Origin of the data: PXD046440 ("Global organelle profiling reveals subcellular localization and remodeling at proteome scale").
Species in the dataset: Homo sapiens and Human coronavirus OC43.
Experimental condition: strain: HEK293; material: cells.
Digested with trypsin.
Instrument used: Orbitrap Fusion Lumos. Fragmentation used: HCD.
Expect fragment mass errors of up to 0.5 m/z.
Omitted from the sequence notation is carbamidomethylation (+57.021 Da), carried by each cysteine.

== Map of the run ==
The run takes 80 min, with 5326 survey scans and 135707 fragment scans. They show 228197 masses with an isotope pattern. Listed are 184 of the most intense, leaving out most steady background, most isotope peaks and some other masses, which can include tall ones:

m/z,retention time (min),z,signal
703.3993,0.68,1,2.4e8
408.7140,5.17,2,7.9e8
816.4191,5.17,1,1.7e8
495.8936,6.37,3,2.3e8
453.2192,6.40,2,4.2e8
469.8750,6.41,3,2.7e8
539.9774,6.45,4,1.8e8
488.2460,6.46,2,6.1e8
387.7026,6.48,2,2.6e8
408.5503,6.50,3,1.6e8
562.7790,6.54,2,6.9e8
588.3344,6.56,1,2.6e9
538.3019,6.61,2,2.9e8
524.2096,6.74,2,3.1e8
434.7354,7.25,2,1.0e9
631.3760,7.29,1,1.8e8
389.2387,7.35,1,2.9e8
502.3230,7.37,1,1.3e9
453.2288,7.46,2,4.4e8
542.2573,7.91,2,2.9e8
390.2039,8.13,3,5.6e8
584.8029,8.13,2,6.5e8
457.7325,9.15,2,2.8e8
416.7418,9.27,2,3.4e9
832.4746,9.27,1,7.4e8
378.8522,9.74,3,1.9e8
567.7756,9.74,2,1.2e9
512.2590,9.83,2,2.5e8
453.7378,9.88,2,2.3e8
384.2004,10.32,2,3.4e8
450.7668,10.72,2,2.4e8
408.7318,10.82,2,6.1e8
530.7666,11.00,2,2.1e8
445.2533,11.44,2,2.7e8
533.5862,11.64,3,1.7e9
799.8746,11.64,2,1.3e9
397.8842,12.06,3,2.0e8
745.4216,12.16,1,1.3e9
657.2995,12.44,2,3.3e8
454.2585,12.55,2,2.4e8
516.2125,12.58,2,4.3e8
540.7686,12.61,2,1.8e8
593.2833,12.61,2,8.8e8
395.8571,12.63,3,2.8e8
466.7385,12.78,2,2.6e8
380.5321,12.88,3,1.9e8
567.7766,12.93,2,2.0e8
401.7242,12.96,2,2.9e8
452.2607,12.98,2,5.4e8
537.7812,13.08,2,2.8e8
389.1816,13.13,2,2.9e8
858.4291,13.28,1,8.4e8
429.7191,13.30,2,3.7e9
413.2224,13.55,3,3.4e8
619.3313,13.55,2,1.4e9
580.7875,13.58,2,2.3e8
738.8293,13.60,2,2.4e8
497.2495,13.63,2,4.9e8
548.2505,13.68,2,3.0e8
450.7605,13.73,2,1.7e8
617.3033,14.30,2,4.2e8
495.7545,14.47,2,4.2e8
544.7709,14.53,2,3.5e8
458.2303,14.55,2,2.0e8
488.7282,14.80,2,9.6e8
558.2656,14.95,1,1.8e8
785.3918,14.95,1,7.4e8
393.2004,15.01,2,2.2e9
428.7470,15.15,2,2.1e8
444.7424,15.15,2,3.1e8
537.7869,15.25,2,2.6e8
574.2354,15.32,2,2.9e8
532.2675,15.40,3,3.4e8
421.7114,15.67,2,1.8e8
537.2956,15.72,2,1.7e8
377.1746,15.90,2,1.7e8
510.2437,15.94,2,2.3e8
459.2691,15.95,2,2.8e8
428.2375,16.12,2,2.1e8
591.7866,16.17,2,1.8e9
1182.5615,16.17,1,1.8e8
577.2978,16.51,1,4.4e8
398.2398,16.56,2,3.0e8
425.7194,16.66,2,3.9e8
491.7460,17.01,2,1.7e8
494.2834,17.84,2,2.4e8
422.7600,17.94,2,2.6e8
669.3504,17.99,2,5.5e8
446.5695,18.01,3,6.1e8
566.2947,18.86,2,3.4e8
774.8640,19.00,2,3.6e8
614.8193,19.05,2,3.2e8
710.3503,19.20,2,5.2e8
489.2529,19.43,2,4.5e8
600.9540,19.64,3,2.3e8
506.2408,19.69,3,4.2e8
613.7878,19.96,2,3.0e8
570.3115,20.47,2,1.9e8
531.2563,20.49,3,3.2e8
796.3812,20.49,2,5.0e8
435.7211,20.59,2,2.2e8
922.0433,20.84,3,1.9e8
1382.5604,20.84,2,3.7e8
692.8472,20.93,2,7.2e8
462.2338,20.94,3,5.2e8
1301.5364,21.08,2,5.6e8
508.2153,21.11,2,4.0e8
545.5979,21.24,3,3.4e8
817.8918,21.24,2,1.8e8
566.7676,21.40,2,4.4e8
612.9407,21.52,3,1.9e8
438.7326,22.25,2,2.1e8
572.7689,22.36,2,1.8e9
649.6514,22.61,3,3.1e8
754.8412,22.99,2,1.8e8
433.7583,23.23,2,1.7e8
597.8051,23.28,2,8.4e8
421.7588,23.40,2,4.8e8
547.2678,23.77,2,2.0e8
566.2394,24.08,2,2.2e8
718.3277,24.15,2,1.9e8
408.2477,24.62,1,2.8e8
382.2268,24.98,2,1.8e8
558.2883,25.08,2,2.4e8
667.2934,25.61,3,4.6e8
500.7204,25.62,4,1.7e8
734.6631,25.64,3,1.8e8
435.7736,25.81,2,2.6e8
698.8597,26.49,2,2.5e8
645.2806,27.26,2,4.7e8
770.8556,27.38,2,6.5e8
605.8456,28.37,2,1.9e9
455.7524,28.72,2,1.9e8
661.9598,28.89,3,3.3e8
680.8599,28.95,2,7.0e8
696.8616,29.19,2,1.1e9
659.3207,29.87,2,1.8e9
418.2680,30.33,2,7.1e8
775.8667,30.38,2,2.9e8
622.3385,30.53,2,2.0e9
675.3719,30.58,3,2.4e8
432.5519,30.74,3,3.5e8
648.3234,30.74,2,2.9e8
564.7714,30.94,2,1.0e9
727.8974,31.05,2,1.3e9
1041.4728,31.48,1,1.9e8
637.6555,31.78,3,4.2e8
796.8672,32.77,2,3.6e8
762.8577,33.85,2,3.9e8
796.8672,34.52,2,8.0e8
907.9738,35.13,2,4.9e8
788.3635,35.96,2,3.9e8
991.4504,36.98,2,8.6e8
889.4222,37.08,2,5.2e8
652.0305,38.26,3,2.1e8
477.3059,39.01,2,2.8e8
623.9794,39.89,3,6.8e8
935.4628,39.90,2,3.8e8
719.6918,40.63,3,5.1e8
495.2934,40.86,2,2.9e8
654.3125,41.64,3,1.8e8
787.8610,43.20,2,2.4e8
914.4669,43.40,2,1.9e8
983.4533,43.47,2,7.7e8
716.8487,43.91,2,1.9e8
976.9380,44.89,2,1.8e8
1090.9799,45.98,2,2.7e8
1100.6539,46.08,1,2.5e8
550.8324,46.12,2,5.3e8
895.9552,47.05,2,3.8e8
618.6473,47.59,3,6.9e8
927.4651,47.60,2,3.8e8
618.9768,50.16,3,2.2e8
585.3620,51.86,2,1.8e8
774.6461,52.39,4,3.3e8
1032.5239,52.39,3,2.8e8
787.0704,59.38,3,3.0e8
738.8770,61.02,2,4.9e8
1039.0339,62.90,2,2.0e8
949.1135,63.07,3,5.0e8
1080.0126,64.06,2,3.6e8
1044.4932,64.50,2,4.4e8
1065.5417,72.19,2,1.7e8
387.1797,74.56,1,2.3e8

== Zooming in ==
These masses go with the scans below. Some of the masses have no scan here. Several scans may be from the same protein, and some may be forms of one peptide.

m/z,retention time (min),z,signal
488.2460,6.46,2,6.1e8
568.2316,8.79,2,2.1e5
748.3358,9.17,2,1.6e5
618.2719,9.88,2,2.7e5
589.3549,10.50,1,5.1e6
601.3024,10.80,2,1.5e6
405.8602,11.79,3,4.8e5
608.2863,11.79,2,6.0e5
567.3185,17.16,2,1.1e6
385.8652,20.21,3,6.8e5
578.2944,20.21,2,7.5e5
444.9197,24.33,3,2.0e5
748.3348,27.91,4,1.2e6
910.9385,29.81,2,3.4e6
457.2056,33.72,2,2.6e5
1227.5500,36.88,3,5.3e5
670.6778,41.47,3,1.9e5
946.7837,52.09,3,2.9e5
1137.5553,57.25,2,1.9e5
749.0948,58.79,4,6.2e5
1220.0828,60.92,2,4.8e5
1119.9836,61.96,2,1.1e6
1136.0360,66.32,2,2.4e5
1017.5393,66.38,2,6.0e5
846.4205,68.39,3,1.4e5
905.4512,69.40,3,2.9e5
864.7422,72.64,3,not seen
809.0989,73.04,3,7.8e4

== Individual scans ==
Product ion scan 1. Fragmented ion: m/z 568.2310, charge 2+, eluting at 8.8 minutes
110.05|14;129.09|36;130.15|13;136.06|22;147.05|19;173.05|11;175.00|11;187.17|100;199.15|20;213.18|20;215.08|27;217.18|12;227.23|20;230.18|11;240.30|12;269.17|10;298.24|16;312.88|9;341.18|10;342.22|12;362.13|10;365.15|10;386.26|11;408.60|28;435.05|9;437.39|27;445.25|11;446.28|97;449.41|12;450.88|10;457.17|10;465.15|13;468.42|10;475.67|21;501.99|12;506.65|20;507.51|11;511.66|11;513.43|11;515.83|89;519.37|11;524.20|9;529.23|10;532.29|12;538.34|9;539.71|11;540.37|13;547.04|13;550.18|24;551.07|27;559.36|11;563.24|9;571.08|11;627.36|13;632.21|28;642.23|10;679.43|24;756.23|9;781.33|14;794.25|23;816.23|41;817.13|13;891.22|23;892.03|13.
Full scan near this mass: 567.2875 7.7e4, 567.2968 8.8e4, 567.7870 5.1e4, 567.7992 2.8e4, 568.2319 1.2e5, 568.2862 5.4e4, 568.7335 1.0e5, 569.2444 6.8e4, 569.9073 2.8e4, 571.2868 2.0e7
Match: EDPDQGESMK
Confidence: 99%
Ions assigned: y1-H2O = 129.09, y1 = 147.05, b3 = 342.22, y3 = 365.15, y8(2+) = 446.28, b4 = 457.17, y5 = 551.07, precursor-H2O(2+) = 559.36, b6 = 642.23, y6 = 679.43, y7 = 794.25, y8 = 891.22, y8 iso1 = 892.03

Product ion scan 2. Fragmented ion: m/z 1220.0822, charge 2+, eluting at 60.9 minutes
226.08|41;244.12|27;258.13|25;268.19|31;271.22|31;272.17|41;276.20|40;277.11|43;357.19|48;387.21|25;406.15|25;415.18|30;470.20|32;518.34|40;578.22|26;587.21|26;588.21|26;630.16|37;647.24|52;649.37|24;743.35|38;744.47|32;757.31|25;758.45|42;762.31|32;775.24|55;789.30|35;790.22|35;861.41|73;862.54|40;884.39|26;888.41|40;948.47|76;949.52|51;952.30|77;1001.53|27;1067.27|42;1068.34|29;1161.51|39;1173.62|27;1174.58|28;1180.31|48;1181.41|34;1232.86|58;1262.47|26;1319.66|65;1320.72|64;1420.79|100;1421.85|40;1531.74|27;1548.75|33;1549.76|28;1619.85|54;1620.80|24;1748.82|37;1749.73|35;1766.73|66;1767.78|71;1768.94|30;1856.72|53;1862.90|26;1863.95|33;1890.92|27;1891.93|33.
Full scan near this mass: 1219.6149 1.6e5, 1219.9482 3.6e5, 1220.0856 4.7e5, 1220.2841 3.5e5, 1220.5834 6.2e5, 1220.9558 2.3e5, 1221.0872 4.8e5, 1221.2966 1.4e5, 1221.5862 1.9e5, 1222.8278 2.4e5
Match: ENLLIGSTSYVEEEMPQ[+0.9840]IETR
Confidence: 75%
Ions assigned: b2-H2O = 226.08, b2 = 244.12, y2-H2O = 258.13, y2 = 276.20, b3 = 357.19, y3-H2O = 387.21, b4 = 470.20, y4 = 518.34, y5 = 647.24, y10 = 1262.47, y16 = 1856.72

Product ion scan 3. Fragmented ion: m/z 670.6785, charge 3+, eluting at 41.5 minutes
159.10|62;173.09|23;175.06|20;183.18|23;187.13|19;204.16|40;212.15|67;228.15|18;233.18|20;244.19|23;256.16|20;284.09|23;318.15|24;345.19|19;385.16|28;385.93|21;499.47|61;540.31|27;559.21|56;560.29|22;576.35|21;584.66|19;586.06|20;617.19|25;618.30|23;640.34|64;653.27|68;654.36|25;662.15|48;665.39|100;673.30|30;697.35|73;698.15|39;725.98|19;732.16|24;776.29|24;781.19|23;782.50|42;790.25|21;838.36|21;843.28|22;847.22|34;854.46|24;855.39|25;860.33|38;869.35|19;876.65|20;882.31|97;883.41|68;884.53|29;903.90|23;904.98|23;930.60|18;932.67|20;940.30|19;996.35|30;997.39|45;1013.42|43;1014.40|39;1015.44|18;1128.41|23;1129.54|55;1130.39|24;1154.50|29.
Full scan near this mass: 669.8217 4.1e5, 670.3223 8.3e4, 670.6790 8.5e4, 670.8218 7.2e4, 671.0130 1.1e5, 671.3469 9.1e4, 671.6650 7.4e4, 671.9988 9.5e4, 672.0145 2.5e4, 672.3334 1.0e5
Match: RSVSELPIMHQDWLNGK
Confidence: 99%
Ions assigned: Imm-W = 159.10, y2 = 204.16, b2 = 244.19, y3 = 318.15, b7(2+) = 385.16, y8(2+) = 499.47, b5 = 559.21, b5 iso1 = 560.29, y5 = 617.19, b12(2+) = 697.35, y6 = 732.16, b13(2+) = 790.25, y7-NH3 = 843.28, b14(2+) = 847.22, y7 = 860.33, b8 = 882.31, b8 iso1 = 883.41, b15(2+) = 903.90, b16(2+) = 932.67, y8 = 997.39, b9 = 1013.42, y9 = 1128.41

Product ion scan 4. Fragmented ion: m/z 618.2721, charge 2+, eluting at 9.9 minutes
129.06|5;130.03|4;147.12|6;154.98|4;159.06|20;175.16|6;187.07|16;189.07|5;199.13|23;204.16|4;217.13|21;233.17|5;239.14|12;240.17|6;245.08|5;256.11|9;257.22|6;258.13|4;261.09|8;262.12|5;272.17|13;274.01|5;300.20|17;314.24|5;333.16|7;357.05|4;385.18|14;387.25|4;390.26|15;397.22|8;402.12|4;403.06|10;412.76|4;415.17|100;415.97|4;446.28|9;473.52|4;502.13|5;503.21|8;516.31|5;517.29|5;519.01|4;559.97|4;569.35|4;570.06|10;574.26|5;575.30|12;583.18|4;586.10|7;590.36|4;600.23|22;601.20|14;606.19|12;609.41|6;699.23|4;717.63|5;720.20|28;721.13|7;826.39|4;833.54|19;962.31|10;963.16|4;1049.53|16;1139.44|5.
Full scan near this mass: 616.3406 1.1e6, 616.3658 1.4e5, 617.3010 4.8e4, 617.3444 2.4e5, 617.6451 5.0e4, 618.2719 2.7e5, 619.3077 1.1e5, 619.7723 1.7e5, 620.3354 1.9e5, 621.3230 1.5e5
Match: DASEINSEQDK
Confidence: 99%
Ions assigned: y1-H2O = 129.06, y1 = 147.12, a2 = 159.06, b2 = 187.07, y2-NH3 = 245.08, b3-H2O = 256.11, b3 = 274.01, b4-H2O = 385.18, y3 = 390.26, b4 = 403.06, y4-NH3 = 502.13, y4 = 519.01, y5 = 606.19, precursor-H2O(2+) = 609.41, b7-H2O = 699.23, y6 = 720.20, y6 iso1 = 721.13, y7 = 833.54, y8 = 962.31, y8 iso1 = 963.16, y9 = 1049.53

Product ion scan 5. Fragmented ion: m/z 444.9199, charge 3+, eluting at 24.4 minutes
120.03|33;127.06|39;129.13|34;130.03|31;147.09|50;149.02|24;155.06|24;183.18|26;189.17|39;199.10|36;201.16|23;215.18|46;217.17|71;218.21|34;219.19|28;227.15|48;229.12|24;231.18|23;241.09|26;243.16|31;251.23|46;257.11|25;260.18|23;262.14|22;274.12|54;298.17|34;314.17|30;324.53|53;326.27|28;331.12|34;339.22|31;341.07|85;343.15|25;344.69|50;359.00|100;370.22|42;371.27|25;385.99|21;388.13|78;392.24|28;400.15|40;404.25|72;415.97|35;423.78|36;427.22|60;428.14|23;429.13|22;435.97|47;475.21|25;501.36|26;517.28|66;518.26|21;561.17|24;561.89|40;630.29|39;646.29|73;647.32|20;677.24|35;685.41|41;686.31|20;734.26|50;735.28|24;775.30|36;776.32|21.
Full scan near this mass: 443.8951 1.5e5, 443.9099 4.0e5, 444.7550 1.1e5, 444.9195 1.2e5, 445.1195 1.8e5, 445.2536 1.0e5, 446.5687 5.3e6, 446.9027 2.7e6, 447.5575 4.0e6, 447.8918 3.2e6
Match: HIHLM[+15.9949]PLSQIK
Confidence: 95%
Ions assigned: y1-H2O = 129.13, y1 = 147.09, b2 or b4(2+) = 251.23, y2 = 260.18, b5(2+) = 324.53, y6(2+) = 343.15, y3-H2O or b3-H2O = 370.22, y3 or b3 = 388.13, y4 = 475.21, b4 = 501.36, y6 = 685.41, y6 iso1 = 686.31

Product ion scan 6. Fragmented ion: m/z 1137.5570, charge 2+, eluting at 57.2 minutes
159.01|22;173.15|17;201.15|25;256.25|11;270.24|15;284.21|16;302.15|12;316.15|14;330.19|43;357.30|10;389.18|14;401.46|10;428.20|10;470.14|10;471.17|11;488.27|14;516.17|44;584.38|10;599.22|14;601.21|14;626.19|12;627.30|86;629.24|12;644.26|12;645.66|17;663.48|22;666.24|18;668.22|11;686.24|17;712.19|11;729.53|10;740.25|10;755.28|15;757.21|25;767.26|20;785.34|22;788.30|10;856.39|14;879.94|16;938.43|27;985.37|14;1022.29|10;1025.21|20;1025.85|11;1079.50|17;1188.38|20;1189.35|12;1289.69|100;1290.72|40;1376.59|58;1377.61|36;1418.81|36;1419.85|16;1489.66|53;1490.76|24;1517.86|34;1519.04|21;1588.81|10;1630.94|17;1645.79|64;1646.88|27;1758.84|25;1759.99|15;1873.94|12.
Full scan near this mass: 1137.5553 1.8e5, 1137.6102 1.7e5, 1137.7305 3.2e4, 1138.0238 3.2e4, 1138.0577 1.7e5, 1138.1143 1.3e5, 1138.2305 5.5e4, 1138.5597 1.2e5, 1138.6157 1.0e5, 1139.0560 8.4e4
Match: SLEWIGVISTYNGNTSYNQK
Confidence: 99%
Ions assigned: Imm-W = 159.01, a2 = 173.15, b2 = 201.15, a3 = 302.15, b3 = 330.19, y3 = 389.18, a4 = 488.27, b4 = 516.17, a5 = 601.21, b5 = 629.24, y11(2+) = 645.66, b6-H2O = 668.22, b6 = 686.24, y6 = 740.25, b7-H2O = 767.26, b7 = 785.34, y16(2+) = 879.94, b9 = 985.37, y9 = 1025.21, y10 = 1188.38, y10 iso1 = 1189.35, y11 = 1289.69, y11 iso1 = 1290.72, y12 = 1376.59, y12 iso1 = 1377.61, y13 = 1489.66, y13 iso1 = 1490.76, y14 = 1588.81, y15 = 1645.79, y15 iso1 = 1646.88, y16 = 1758.84, y16 iso1 = 1759.99

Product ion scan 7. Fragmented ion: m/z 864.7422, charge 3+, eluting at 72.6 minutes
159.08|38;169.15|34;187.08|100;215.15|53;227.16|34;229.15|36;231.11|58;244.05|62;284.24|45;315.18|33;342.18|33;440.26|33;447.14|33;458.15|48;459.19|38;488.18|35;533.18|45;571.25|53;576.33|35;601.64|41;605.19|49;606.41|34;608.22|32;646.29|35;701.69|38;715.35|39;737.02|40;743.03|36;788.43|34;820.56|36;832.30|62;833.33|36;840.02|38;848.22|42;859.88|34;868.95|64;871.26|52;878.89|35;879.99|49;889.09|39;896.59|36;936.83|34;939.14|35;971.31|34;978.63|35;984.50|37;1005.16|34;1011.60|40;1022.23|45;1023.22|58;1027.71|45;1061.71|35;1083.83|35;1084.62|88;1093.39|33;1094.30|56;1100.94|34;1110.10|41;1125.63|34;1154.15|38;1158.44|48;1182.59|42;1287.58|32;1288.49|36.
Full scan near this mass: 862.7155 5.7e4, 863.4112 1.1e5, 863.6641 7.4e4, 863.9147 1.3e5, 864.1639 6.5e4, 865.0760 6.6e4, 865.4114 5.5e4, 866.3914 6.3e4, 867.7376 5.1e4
Match: DVENIMVEEFVEGGPLDLFM[+15.9949]HR
Confidence: 90%
Ions assigned: a2 = 187.08, b2 = 215.15, b4 = 458.15, b5 = 571.25, y14(2+) = 832.30, b16(2+) = 879.99, y15(2+) = 896.59, y17(2+) = 1011.60, y10 = 1158.44, y11 = 1287.58

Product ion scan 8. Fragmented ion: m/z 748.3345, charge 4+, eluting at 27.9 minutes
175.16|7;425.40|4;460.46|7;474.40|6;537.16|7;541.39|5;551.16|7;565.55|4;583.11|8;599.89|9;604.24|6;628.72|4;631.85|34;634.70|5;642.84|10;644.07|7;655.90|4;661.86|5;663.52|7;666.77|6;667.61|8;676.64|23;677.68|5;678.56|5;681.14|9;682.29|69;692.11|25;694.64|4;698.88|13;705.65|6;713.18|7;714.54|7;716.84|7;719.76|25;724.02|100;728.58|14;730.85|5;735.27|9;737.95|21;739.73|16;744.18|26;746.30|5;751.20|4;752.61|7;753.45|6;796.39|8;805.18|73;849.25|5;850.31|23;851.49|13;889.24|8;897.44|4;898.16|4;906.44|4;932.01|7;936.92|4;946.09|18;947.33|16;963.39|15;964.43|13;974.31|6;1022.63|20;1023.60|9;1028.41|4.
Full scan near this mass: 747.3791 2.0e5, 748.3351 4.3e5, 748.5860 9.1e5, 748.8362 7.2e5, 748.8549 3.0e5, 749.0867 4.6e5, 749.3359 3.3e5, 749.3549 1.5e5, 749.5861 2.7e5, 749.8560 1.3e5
Match: TPEGRAS[+79.9663]PAPGSGHPEGPGAHLDMNSLDR
Confidence: 75%
Other candidates: TPEGRASPAPGS[+79.9663]GHPEGPGAHLDMNSLDR, 15%
Ions assigned, taking the likeliest candidate: y1 = 175.16, b9-H3PO4(2+) = 425.40, b5 = 541.39, y5 = 604.24, b14-H3PO4(2+) = 642.84, b7-H3PO4 = 681.14, y20(3+) = 682.29, b14(2+) or y13(2+) = 692.11, precursor-H3PO4(4+) = 724.02, y6 = 735.27, y15(2+) or b16(2+) = 805.18, b9-H3PO4 = 849.25, y7 = 850.31, y7 iso1 = 851.49, b20(2+) = 946.09, y8 = 963.39, y20(2+) = 1022.63

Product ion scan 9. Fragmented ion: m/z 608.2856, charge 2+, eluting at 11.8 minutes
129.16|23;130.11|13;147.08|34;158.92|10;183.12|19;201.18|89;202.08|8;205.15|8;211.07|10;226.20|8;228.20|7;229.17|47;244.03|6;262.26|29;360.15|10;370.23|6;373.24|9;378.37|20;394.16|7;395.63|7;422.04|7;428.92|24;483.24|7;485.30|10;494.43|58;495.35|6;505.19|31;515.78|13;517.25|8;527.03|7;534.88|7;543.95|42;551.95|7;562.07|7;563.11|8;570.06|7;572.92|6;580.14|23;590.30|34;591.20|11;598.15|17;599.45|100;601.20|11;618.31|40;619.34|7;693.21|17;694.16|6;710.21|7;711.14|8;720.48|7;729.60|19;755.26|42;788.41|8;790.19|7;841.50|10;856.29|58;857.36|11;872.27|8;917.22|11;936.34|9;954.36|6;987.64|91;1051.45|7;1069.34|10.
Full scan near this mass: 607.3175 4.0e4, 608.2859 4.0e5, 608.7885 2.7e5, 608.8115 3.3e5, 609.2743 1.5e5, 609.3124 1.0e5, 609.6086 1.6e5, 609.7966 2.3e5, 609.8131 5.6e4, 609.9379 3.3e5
Match: EVMTHINEDK
Confidence: 99%
Ions assigned: y1-H2O = 129.16, y1 = 147.08, a2 = 201.18, b2-H2O = 211.07, b2 = 229.17, y2-H2O = 244.03, y2 = 262.26, b3 = 360.15, y3-H2O = 373.24, y6(2+) = 378.37, y7(2+) = 428.92, y8-H2O(2+) = 485.30, y8(2+) = 494.43, y4 = 505.19, y9(2+) = 543.95, b5-H2O = 580.14, b5 = 598.15, precursor-H2O(2+) = 599.45, y5-NH3 = 601.20, y5 = 618.31, y5 iso1 = 619.34, b6-H2O = 693.21, b6-H2O iso1 = 694.16, b6 = 711.14, y6 = 755.26, y7 = 856.29, y7 iso1 = 857.36, b8-H2O = 936.34, b8 = 954.36, y8 = 987.64, b9-H2O = 1051.45, b9 = 1069.34

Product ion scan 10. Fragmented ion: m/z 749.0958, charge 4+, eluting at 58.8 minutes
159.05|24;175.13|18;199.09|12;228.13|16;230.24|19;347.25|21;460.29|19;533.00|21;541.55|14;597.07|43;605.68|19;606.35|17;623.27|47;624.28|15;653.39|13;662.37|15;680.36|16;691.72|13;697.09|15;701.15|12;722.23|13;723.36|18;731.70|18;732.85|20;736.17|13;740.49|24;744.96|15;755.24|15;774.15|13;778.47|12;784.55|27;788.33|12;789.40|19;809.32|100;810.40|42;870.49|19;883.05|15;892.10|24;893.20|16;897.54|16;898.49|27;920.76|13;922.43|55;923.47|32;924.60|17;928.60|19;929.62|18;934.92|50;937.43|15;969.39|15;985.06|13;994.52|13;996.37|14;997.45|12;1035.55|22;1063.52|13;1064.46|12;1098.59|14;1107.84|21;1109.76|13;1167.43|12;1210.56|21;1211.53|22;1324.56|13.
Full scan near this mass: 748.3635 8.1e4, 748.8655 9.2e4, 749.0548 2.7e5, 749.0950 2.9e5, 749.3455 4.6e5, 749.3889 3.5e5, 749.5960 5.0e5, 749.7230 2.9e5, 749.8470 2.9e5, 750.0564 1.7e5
Match: TFQDDGLGTFQLHYQAFMLSCNFPR
Confidence: 45%
Other candidates: GGKPM[+15.9949]PLLACTMAIMFCTCNGYLQSR, 15%
Ions assigned, taking the likeliest candidate: y1 = 175.13, y4 = 533.00, b12(2+) = 662.37, y14(2+) = 892.10, b9 = 934.92, b19(2+) = 1107.84

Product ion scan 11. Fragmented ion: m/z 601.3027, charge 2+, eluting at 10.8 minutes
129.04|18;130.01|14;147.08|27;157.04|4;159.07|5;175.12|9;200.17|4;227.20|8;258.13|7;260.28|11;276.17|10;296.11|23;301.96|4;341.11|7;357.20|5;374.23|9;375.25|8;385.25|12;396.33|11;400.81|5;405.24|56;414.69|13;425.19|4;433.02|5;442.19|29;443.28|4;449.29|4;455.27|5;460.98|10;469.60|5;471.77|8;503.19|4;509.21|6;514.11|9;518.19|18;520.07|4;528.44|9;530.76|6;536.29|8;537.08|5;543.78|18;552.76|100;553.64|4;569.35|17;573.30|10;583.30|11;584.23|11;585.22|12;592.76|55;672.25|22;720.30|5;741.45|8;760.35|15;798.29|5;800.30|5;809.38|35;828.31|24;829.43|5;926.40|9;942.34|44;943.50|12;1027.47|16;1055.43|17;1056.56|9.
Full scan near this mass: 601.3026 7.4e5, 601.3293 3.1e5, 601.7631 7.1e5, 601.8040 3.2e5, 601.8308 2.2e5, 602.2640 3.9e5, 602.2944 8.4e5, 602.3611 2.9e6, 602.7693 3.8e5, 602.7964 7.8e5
Match: RAVDCPENIK
Confidence: 99%
Ions assigned: a1 or y1-H2O = 129.04, y1 = 147.08, a2 = 200.17, y2 = 260.28, y3-NH3 = 357.20, y3 = 374.23, b7(2+) = 414.69, b4-NH3 = 425.19, b4 = 442.19, b4 iso1 = 443.28, y4 = 503.19, b9(2+) = 528.44, y5-NH3 = 583.30, b5-H2O = 584.23, b5-NH3 = 585.22, y6 = 760.35, a7 = 800.30, b7 = 828.31, b7 iso1 = 829.43, b8 = 942.34, b8 iso1 = 943.50, y9-H2O or a9 = 1027.47, b9 = 1055.43, b9 iso1 = 1056.56

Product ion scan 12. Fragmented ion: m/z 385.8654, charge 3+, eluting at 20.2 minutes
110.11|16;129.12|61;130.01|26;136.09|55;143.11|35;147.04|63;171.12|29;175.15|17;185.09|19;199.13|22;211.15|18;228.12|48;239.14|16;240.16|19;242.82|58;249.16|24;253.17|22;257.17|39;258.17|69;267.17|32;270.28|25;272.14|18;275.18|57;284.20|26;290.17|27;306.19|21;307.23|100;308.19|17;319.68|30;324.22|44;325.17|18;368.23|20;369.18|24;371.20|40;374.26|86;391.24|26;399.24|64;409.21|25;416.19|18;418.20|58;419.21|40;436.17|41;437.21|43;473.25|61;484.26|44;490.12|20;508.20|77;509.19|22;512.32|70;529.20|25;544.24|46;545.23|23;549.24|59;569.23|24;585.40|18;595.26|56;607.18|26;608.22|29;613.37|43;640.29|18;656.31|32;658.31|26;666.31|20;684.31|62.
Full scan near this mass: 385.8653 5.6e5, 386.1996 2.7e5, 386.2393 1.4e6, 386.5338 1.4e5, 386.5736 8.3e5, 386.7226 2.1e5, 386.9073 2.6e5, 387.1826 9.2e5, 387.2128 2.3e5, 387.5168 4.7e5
Match: EHGIAVLECK
Confidence: 99%
Ions assigned: Imm-H = 110.11, y1-H2O = 129.12, y1 = 147.04, a2 = 239.14, b2 = 267.17, y2 = 307.23, a4 = 409.21, y3 = 436.17, b4 = 437.21, b5 = 508.20, b5 iso1 = 509.19, y4 = 549.24

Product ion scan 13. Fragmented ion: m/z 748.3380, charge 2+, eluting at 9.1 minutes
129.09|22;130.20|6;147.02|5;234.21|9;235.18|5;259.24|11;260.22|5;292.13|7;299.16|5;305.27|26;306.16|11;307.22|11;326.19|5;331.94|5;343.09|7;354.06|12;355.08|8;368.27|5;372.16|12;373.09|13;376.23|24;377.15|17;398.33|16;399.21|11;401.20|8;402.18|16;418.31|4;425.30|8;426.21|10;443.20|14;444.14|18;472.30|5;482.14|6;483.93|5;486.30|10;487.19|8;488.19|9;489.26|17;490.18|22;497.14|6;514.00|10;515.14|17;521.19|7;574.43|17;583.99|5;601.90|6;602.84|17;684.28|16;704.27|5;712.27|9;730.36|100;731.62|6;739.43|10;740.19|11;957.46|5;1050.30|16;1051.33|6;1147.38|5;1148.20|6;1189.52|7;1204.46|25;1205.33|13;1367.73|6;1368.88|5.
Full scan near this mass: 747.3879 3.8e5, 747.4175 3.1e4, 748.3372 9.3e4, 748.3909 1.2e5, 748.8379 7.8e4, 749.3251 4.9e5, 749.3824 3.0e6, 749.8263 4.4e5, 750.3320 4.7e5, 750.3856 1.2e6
Match: KYGPPQTCEQCK
Confidence: 99%
Ions assigned: y1-H2O = 129.09, y1 = 147.02, b2 = 292.13, y2 = 307.22, b3-NH3 = 331.94, a5 = 515.14, y9(2+) = 574.43, y10(2+) = 602.84, y11(2+) = 684.28, precursor-H2O(2+) = 739.43, y8 = 1050.30, y8 iso1 = 1051.33, y9 = 1147.38, b10 = 1189.52, y10 = 1204.46, y10 iso1 = 1205.33, y11 = 1367.73, y11 iso1 = 1368.88

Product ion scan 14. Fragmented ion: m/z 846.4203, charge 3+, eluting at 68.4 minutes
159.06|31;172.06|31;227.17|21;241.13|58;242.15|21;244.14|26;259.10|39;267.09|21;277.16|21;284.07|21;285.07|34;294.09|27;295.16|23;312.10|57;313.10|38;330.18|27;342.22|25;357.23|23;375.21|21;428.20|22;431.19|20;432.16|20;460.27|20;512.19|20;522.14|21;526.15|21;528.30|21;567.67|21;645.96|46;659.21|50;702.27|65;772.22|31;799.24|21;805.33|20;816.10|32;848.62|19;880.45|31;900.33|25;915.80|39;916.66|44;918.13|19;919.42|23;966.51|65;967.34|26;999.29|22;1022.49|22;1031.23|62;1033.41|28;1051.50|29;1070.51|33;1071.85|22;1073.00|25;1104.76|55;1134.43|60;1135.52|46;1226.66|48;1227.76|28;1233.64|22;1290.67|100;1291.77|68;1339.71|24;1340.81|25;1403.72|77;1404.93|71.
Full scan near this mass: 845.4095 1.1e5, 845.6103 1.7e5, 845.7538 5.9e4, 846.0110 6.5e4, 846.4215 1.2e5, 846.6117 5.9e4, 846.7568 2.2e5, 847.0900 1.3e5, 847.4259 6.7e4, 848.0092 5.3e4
Match: GNSAFETAENILGVTNFIHM[+15.9949]LSR
Confidence: 99%
Ions assigned: b2 = 172.06, b3-H2O = 241.13, y2-H2O = 244.14, b3 = 259.10, b4-H2O = 312.10, b4 = 330.18, y3-H2O = 357.23, y3 = 375.21, y11(3+) = 431.19, y7(2+) or b5-NH3 = 460.27, y4 = 522.14, b11(2+) or y9(2+) = 567.67, y11(2+) = 645.96, y5 = 659.21, b14(2+) or y12(2+) = 702.27, y6 = 772.22, y14(2+) = 816.10, y15(2+) = 880.45, y16(2+) = 915.80, y7 = 919.42, y17(2+) = 966.51, y18(2+) = 1031.23, y8 = 1033.41, b20-H2O(2+) = 1073.00, y19(2+) = 1104.76, y9 or b11 = 1134.43, y10 = 1233.64, y11 = 1290.67, y11 iso1 = 1291.77, y12 or b14 = 1403.72

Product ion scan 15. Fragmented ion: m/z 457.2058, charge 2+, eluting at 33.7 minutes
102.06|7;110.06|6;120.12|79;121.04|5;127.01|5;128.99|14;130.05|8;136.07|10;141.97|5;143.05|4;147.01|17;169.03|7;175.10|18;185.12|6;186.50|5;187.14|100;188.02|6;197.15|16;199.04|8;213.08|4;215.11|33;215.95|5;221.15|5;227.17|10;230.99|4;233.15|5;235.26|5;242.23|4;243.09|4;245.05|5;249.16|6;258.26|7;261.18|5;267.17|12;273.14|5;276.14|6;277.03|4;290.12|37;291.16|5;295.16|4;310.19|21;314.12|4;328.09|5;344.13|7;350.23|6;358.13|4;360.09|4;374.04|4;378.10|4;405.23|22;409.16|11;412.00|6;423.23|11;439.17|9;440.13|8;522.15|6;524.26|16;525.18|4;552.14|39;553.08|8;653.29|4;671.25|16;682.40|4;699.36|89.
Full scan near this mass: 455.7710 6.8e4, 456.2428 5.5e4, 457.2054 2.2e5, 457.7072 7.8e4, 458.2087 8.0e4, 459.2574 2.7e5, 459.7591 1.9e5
Match: DVFFDDR
Confidence: 95%
Ions assigned: Imm-F = 120.12, y1 = 175.10, a2 = 187.14, b2-H2O = 197.15, b2 = 215.11, y2-NH3 = 273.14, y2 = 290.12, b3-H2O = 344.13, y3 = 405.23, y4 = 552.14, y4 iso1 = 553.08, y5 = 699.36

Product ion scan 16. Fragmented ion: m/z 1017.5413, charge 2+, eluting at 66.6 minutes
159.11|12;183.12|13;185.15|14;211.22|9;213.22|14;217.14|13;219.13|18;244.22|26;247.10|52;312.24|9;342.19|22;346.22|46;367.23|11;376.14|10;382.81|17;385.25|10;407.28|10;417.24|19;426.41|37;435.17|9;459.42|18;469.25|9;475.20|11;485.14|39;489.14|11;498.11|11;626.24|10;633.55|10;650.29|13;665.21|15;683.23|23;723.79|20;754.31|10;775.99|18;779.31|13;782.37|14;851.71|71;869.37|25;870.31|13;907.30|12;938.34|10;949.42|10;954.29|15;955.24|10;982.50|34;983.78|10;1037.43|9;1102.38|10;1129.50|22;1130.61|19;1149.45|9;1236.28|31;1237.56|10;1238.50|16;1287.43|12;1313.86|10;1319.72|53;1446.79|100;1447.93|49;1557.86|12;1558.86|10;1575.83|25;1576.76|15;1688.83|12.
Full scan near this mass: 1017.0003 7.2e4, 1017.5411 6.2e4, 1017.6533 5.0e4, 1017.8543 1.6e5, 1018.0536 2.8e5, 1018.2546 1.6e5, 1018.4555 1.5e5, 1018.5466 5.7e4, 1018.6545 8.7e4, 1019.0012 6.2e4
Match: FVVIEPISELQEFENIK
Confidence: 99%
Ions assigned: a2 = 219.13, b2 = 247.10, b3 = 346.22, b4 = 459.42, y5 = 650.29, y6 = 779.31, y12 = 1446.79, y12 iso1 = 1447.93, y13 = 1575.83, y13 iso1 = 1576.76, y14 = 1688.83

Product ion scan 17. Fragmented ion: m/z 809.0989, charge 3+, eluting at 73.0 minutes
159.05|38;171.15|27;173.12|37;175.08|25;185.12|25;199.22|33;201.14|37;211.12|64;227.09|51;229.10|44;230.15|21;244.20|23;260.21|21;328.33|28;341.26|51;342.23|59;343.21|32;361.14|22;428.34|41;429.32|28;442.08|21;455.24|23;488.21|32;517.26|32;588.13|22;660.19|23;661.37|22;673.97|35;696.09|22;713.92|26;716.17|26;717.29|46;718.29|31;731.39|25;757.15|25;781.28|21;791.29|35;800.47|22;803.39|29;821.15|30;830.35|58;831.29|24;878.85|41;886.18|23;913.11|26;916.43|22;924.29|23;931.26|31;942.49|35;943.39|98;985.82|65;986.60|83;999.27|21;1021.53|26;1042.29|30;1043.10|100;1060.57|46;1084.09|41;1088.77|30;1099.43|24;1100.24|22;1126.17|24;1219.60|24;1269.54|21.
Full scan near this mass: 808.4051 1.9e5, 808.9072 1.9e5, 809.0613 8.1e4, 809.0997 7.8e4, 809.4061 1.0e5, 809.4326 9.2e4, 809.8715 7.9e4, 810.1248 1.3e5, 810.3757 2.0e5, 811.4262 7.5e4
Match: LDVLEGENAVLLVETLEAGVEGR
Confidence: 99%
Ions assigned: y1 = 175.08, a2 = 201.14, b2-H2O = 211.12, b2 = 229.10, b3 = 328.33, y3 = 361.14, y5 = 517.26, y6 = 588.13, y7 = 717.29, precursor-H2O(3+) = 803.39, y8 = 830.35, y8 iso1 = 831.29, y9 = 931.26, y10 = 1060.57, b21-H2O(2+) = 1088.77, y21(2+) = 1099.43, b22(2+) = 1126.17

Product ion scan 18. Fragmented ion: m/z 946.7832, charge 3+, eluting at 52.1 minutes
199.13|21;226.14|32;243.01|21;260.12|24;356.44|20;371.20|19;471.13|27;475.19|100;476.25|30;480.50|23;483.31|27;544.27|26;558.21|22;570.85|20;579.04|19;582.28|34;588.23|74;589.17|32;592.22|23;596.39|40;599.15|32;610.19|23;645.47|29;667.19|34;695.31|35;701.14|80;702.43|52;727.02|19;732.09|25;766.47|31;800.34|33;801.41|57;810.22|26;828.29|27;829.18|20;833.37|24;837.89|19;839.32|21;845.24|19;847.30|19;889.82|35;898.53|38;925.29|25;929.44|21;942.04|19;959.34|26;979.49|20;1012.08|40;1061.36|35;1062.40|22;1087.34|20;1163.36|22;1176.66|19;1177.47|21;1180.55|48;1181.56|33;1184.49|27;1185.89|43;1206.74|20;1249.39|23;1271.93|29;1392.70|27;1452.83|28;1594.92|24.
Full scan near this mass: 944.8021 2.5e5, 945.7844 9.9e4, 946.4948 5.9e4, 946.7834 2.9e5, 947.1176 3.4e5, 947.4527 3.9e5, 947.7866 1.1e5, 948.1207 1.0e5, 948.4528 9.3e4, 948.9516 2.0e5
Match: PSNGDSSSINQSADSGGTDNFVLISQLK
Confidence: 99%
Ions assigned: y2-NH3 = 243.01, y2 = 260.12, b5 = 471.13, y4 = 475.19, y4 iso1 = 476.25, b11(2+) = 544.27, b6 = 558.21, y5 = 588.23, y5 iso1 = 589.17, y6 = 701.14, b8 = 732.09, y7 = 800.34, b9-NH3 = 828.29, y16(2+) = 833.37, b9 = 845.24, b19(2+) = 889.82, y8-H2O = 929.44, b10 = 959.34, y9 = 1061.36, y9 iso1 = 1062.40, b11 = 1087.34, y10 = 1176.66, y23(2+) = 1184.49

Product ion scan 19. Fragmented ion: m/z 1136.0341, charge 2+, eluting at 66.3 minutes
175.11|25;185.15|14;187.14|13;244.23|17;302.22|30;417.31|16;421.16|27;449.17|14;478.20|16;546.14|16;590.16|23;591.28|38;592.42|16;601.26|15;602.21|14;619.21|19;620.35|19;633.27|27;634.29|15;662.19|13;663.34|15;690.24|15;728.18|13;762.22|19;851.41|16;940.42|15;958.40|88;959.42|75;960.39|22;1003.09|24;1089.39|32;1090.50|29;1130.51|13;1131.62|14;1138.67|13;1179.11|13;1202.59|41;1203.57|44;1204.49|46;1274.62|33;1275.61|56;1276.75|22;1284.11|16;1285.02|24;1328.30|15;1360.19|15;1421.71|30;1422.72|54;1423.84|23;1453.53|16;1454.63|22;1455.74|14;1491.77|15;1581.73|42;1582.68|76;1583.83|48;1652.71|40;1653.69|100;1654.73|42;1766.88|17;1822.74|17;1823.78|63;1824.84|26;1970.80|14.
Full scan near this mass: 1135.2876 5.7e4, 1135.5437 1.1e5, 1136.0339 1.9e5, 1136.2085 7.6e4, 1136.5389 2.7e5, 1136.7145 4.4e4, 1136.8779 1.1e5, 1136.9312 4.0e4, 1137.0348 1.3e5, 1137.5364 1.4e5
Match: GPFFGLACFANMPVESELER
Confidence: 99%
Ions assigned: y1 = 175.11, b3 = 302.22, y3 = 417.31, a4 = 421.16, b4 = 449.17, a5 = 478.20, y4 = 546.14, a6 = 591.28, b6-H2O = 601.26, b6 = 619.21, y5 = 633.27, b7 = 690.24, y6 = 762.22, y8-H2O = 940.42, y8 = 958.40, y9 = 1089.39, y10 = 1203.57, y11 = 1274.62, y12 = 1421.71, b14-H2O = 1491.77, y13 = 1581.73, y14 = 1652.71, y16 = 1822.74

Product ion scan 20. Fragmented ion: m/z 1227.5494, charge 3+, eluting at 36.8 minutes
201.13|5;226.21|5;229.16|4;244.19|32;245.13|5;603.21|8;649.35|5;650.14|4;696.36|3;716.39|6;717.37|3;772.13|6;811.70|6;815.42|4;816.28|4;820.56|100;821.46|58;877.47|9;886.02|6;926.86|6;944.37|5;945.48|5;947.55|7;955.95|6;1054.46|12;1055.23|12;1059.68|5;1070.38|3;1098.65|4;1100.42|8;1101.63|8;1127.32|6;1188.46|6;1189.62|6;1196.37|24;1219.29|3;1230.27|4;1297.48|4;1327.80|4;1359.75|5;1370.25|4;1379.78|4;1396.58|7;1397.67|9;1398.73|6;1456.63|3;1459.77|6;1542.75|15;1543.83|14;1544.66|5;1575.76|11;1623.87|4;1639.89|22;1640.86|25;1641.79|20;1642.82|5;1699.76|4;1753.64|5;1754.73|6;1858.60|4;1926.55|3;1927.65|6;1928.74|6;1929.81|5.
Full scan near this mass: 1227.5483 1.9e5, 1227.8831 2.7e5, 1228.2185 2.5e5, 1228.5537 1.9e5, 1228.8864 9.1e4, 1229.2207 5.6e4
Match: DLDENEVERPEEENASANPPSGIEDETAENGVPK
Confidence: 90%
Ions assigned: a2 = 201.13, y2-H2O = 226.21, b2 = 229.16, y2 = 244.19, y7-H2O = 696.36, b6 = 716.39, y15(2+) = 772.13, y16(2+) = 820.56, y17(2+) = 877.47, y19-H2O(2+) = 947.55, y10 = 1059.68, b9 = 1100.42, y11 = 1188.46, y15 = 1542.75, y15 iso1 = 1543.83, y16 = 1639.89, b17 = 1927.65, b17 iso1 = 1928.74

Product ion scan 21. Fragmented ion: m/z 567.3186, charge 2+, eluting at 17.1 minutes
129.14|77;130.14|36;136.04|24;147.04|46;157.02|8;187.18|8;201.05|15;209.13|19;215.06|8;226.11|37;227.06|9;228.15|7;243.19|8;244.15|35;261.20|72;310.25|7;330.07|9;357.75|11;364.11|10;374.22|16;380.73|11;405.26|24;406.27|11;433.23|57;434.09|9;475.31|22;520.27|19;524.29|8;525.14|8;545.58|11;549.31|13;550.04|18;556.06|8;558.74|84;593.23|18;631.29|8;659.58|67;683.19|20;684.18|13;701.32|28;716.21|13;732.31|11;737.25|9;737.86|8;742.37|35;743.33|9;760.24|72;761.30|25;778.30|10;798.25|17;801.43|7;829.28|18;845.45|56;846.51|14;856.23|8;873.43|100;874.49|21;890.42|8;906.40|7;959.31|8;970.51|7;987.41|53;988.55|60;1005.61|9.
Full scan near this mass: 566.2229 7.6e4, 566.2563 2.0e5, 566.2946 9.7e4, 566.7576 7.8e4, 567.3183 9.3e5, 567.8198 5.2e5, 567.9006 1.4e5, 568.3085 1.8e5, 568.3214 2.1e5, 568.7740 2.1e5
Match: RYIPETLNK
Confidence: 99%
Ions assigned: a1 = 129.14, Imm-Y = 136.04, y1 = 147.04, y2-H2O = 243.19, y2 = 261.20, y3 = 374.22, a3 = 405.26, b3 = 433.23, b3 iso1 = 434.09, y4 = 475.31, y6 = 701.32, b6-H2O = 742.37, b6 = 760.24, b6 iso1 = 761.30, b7-NH3 = 856.23, b7 = 873.43, b7 iso1 = 874.49, b8-NH3 = 970.51, b8 = 987.41

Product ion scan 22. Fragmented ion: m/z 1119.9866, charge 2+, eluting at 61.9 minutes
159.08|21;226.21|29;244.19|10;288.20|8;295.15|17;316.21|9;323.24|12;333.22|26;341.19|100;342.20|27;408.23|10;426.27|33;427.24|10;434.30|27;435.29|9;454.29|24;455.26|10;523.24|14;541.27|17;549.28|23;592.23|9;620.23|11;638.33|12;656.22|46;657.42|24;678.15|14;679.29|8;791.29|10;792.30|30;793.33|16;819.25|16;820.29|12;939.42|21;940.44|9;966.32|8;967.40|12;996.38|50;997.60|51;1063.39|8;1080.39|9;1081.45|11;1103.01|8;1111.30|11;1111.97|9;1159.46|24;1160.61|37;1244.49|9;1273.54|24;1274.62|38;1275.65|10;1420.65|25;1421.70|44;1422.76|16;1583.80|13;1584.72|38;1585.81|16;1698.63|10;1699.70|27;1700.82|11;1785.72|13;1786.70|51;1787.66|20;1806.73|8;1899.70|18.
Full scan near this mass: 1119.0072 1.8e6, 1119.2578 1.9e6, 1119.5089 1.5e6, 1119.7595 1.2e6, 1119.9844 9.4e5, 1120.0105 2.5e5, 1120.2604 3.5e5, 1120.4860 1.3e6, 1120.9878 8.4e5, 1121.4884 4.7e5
Match: PGADLSDYFNYGFNEDTWK
Confidence: 99%
Ions assigned: Imm-W = 159.08, b3 = 226.21, y2-NH3 = 316.21, b4-H2O = 323.24, y2 = 333.22, b4 = 341.19, a5 = 426.27, y3 = 434.30, y3 iso1 = 435.29, b5 = 454.29, b5 iso1 = 455.26, b6-H2O = 523.24, b6 = 541.27, y4 = 549.28, b7-H2O = 638.33, b7 = 656.22, a8 = 791.29, y6 = 792.30, y6 iso1 = 793.33, b8 = 819.25, y7 = 939.42, y7 iso1 = 940.44, b9 = 966.32, y8 = 996.38, b10-NH3 = 1063.39, b10 = 1080.39, precursor-H2O(2+) = 1111.30, precursor-NH3(2+) = 1111.97, y9 = 1159.46, y10 = 1273.54, y11 = 1420.65, y12 = 1583.80, y13 = 1698.63, y14 = 1785.72

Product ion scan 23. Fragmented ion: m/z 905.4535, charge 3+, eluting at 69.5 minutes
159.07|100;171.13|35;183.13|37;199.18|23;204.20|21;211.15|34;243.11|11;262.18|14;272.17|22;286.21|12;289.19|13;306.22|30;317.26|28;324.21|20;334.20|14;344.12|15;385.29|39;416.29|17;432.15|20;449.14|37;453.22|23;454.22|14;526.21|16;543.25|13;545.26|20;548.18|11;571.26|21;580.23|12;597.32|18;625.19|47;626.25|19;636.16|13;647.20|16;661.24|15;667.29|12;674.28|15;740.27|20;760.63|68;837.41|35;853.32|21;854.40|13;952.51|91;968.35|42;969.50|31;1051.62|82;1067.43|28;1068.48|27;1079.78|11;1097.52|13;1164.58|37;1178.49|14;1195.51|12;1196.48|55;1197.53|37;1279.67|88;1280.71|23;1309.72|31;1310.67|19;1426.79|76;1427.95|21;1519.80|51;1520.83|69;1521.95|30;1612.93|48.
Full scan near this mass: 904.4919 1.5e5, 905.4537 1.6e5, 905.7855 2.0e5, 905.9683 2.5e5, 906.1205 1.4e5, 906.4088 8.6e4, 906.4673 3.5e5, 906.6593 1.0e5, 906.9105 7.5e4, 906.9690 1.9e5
Match: GVDLDAPGSINGVPLLEVDLDSFEDK
Confidence: 99%
Ions assigned: y2 = 262.18, b3 = 272.17, b6(2+) = 286.21, b4 = 385.29, a6 = 543.25, b6 = 571.26, y5 = 625.19, y5 iso1 = 626.25, b14(2+) = 647.20, y6 = 740.27, y13(2+) = 760.63, y7 = 853.32, y7 iso1 = 854.40, y8 = 968.35, y8 iso1 = 969.50, y9 = 1067.43, y10-H2O or b13-NH3 = 1178.49, b13 = 1195.51, y10 = 1196.48, y10 iso1 = 1197.53, y24(2+) = 1279.67, y11 = 1309.72, y11 iso1 = 1310.67, y13 = 1519.80

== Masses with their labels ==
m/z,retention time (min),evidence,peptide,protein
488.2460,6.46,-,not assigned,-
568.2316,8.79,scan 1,EDPDQGESMK,GLT8D1
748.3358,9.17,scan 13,KYGPPQTCEQCK,FAM76B
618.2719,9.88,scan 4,DASEINSEQDK,HIVEP1
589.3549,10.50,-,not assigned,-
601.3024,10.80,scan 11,RAVDCPENIK,CHEK1
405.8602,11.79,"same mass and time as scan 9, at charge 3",EVMTHINEDK,ECT2
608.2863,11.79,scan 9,EVMTHINEDK,ECT2
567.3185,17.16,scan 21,RYIPETLNK,JAK1
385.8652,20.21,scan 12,EHGIAVLECK,OBSL1
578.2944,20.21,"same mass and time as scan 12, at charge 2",EHGIAVLECK,OBSL1
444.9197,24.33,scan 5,HIHLM[+15.9949]PLSQIK,ECT2
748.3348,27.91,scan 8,TPEGRAS[+79.9663]PAPGSGHPEGPGAHLDMNSLDR (site uncertain),TOMM70
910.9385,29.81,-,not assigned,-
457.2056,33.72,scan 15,DVFFDDR,FOXRED2
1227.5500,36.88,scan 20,DLDENEVERPEEENASANPPSGIEDETAENGVPK,FIP1L1
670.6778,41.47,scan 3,RSVSELPIMHQDWLNGK,-
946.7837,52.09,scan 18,PSNGDSSSINQSADSGGTDNFVLISQLK,FAM76B
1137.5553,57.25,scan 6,SLEWIGVISTYNGNTSYNQK,-
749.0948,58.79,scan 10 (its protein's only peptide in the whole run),TFQDDGLGTFQLHYQAFMLSCNFPR (only a guess),"SEZ6L, if the peptide is right (rests on one peptide)"
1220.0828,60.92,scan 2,ENLLIGSTSYVEEEMPQ[+0.9840]IETR (uncertain),"ECT2, if the peptide is right"
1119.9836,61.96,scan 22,PGADLSDYFNYGFNEDTWK,FIP1L1
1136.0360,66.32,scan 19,GPFFGLACFANMPVESELER,DENND11
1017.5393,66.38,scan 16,FVVIEPISELQEFENIK,HIVEP1
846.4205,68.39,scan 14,GNSAFETAENILGVTNFIHM[+15.9949]LSR,FOXRED2
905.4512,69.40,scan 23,GVDLDAPGSINGVPLLEVDLDSFEDK,FIP1L1
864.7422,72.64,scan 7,DVENIMVEEFVEGGPLDLFM[+15.9949]HR,JAK1
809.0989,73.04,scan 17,LDVLEGENAVLLVETLEAGVEGR,OBSL1

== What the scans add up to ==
- Scans 4 and 16: 2 peptides of Zinc finger protein 40 (HIVEP1, P15822). These scans cover residues 1846-1862 and 2042-2052 of its 2718 residues.
- Scans 5 and 9: 2 peptides of Protein ECT2 (ECT2, Q9H8V3). These scans cover residues 633-642 and 729-739 of its 914 residues. Scan 2 may belong here too.
- Scans 7 and 21: 2 peptides of Tyrosine-protein kinase JAK1 (JAK1, P23458). These scans cover residues 219-227 and 660-681 of its 1154 residues.
- Scans 12 and 17: 2 peptides of Obscurin-like protein 1 (OBSL1, O75147). These scans cover residues 354-363 and 438-460 of its 1896 residues.
- Scans 13 and 18: 2 peptides of Protein FAM76B (FAM76B, Q5HYJ3). These scans cover residues 96-107 and 226-253 of its 339 residues.
- Scans 14 and 15: 2 peptides of FAD-dependent oxidoreductase domain-containing protein 2 (FOXRED2, Q8IWF2). These scans cover residues 222-244 and 509-515 of its 684 residues.
- Scans 20, 22 and 23: 3 peptides of Pre-mRNA 3'-end-processing factor FIP1 (FIP1L1, Q6UN15). These scans cover residues 42-75, 138-163 and 168-186 of its 594 residues.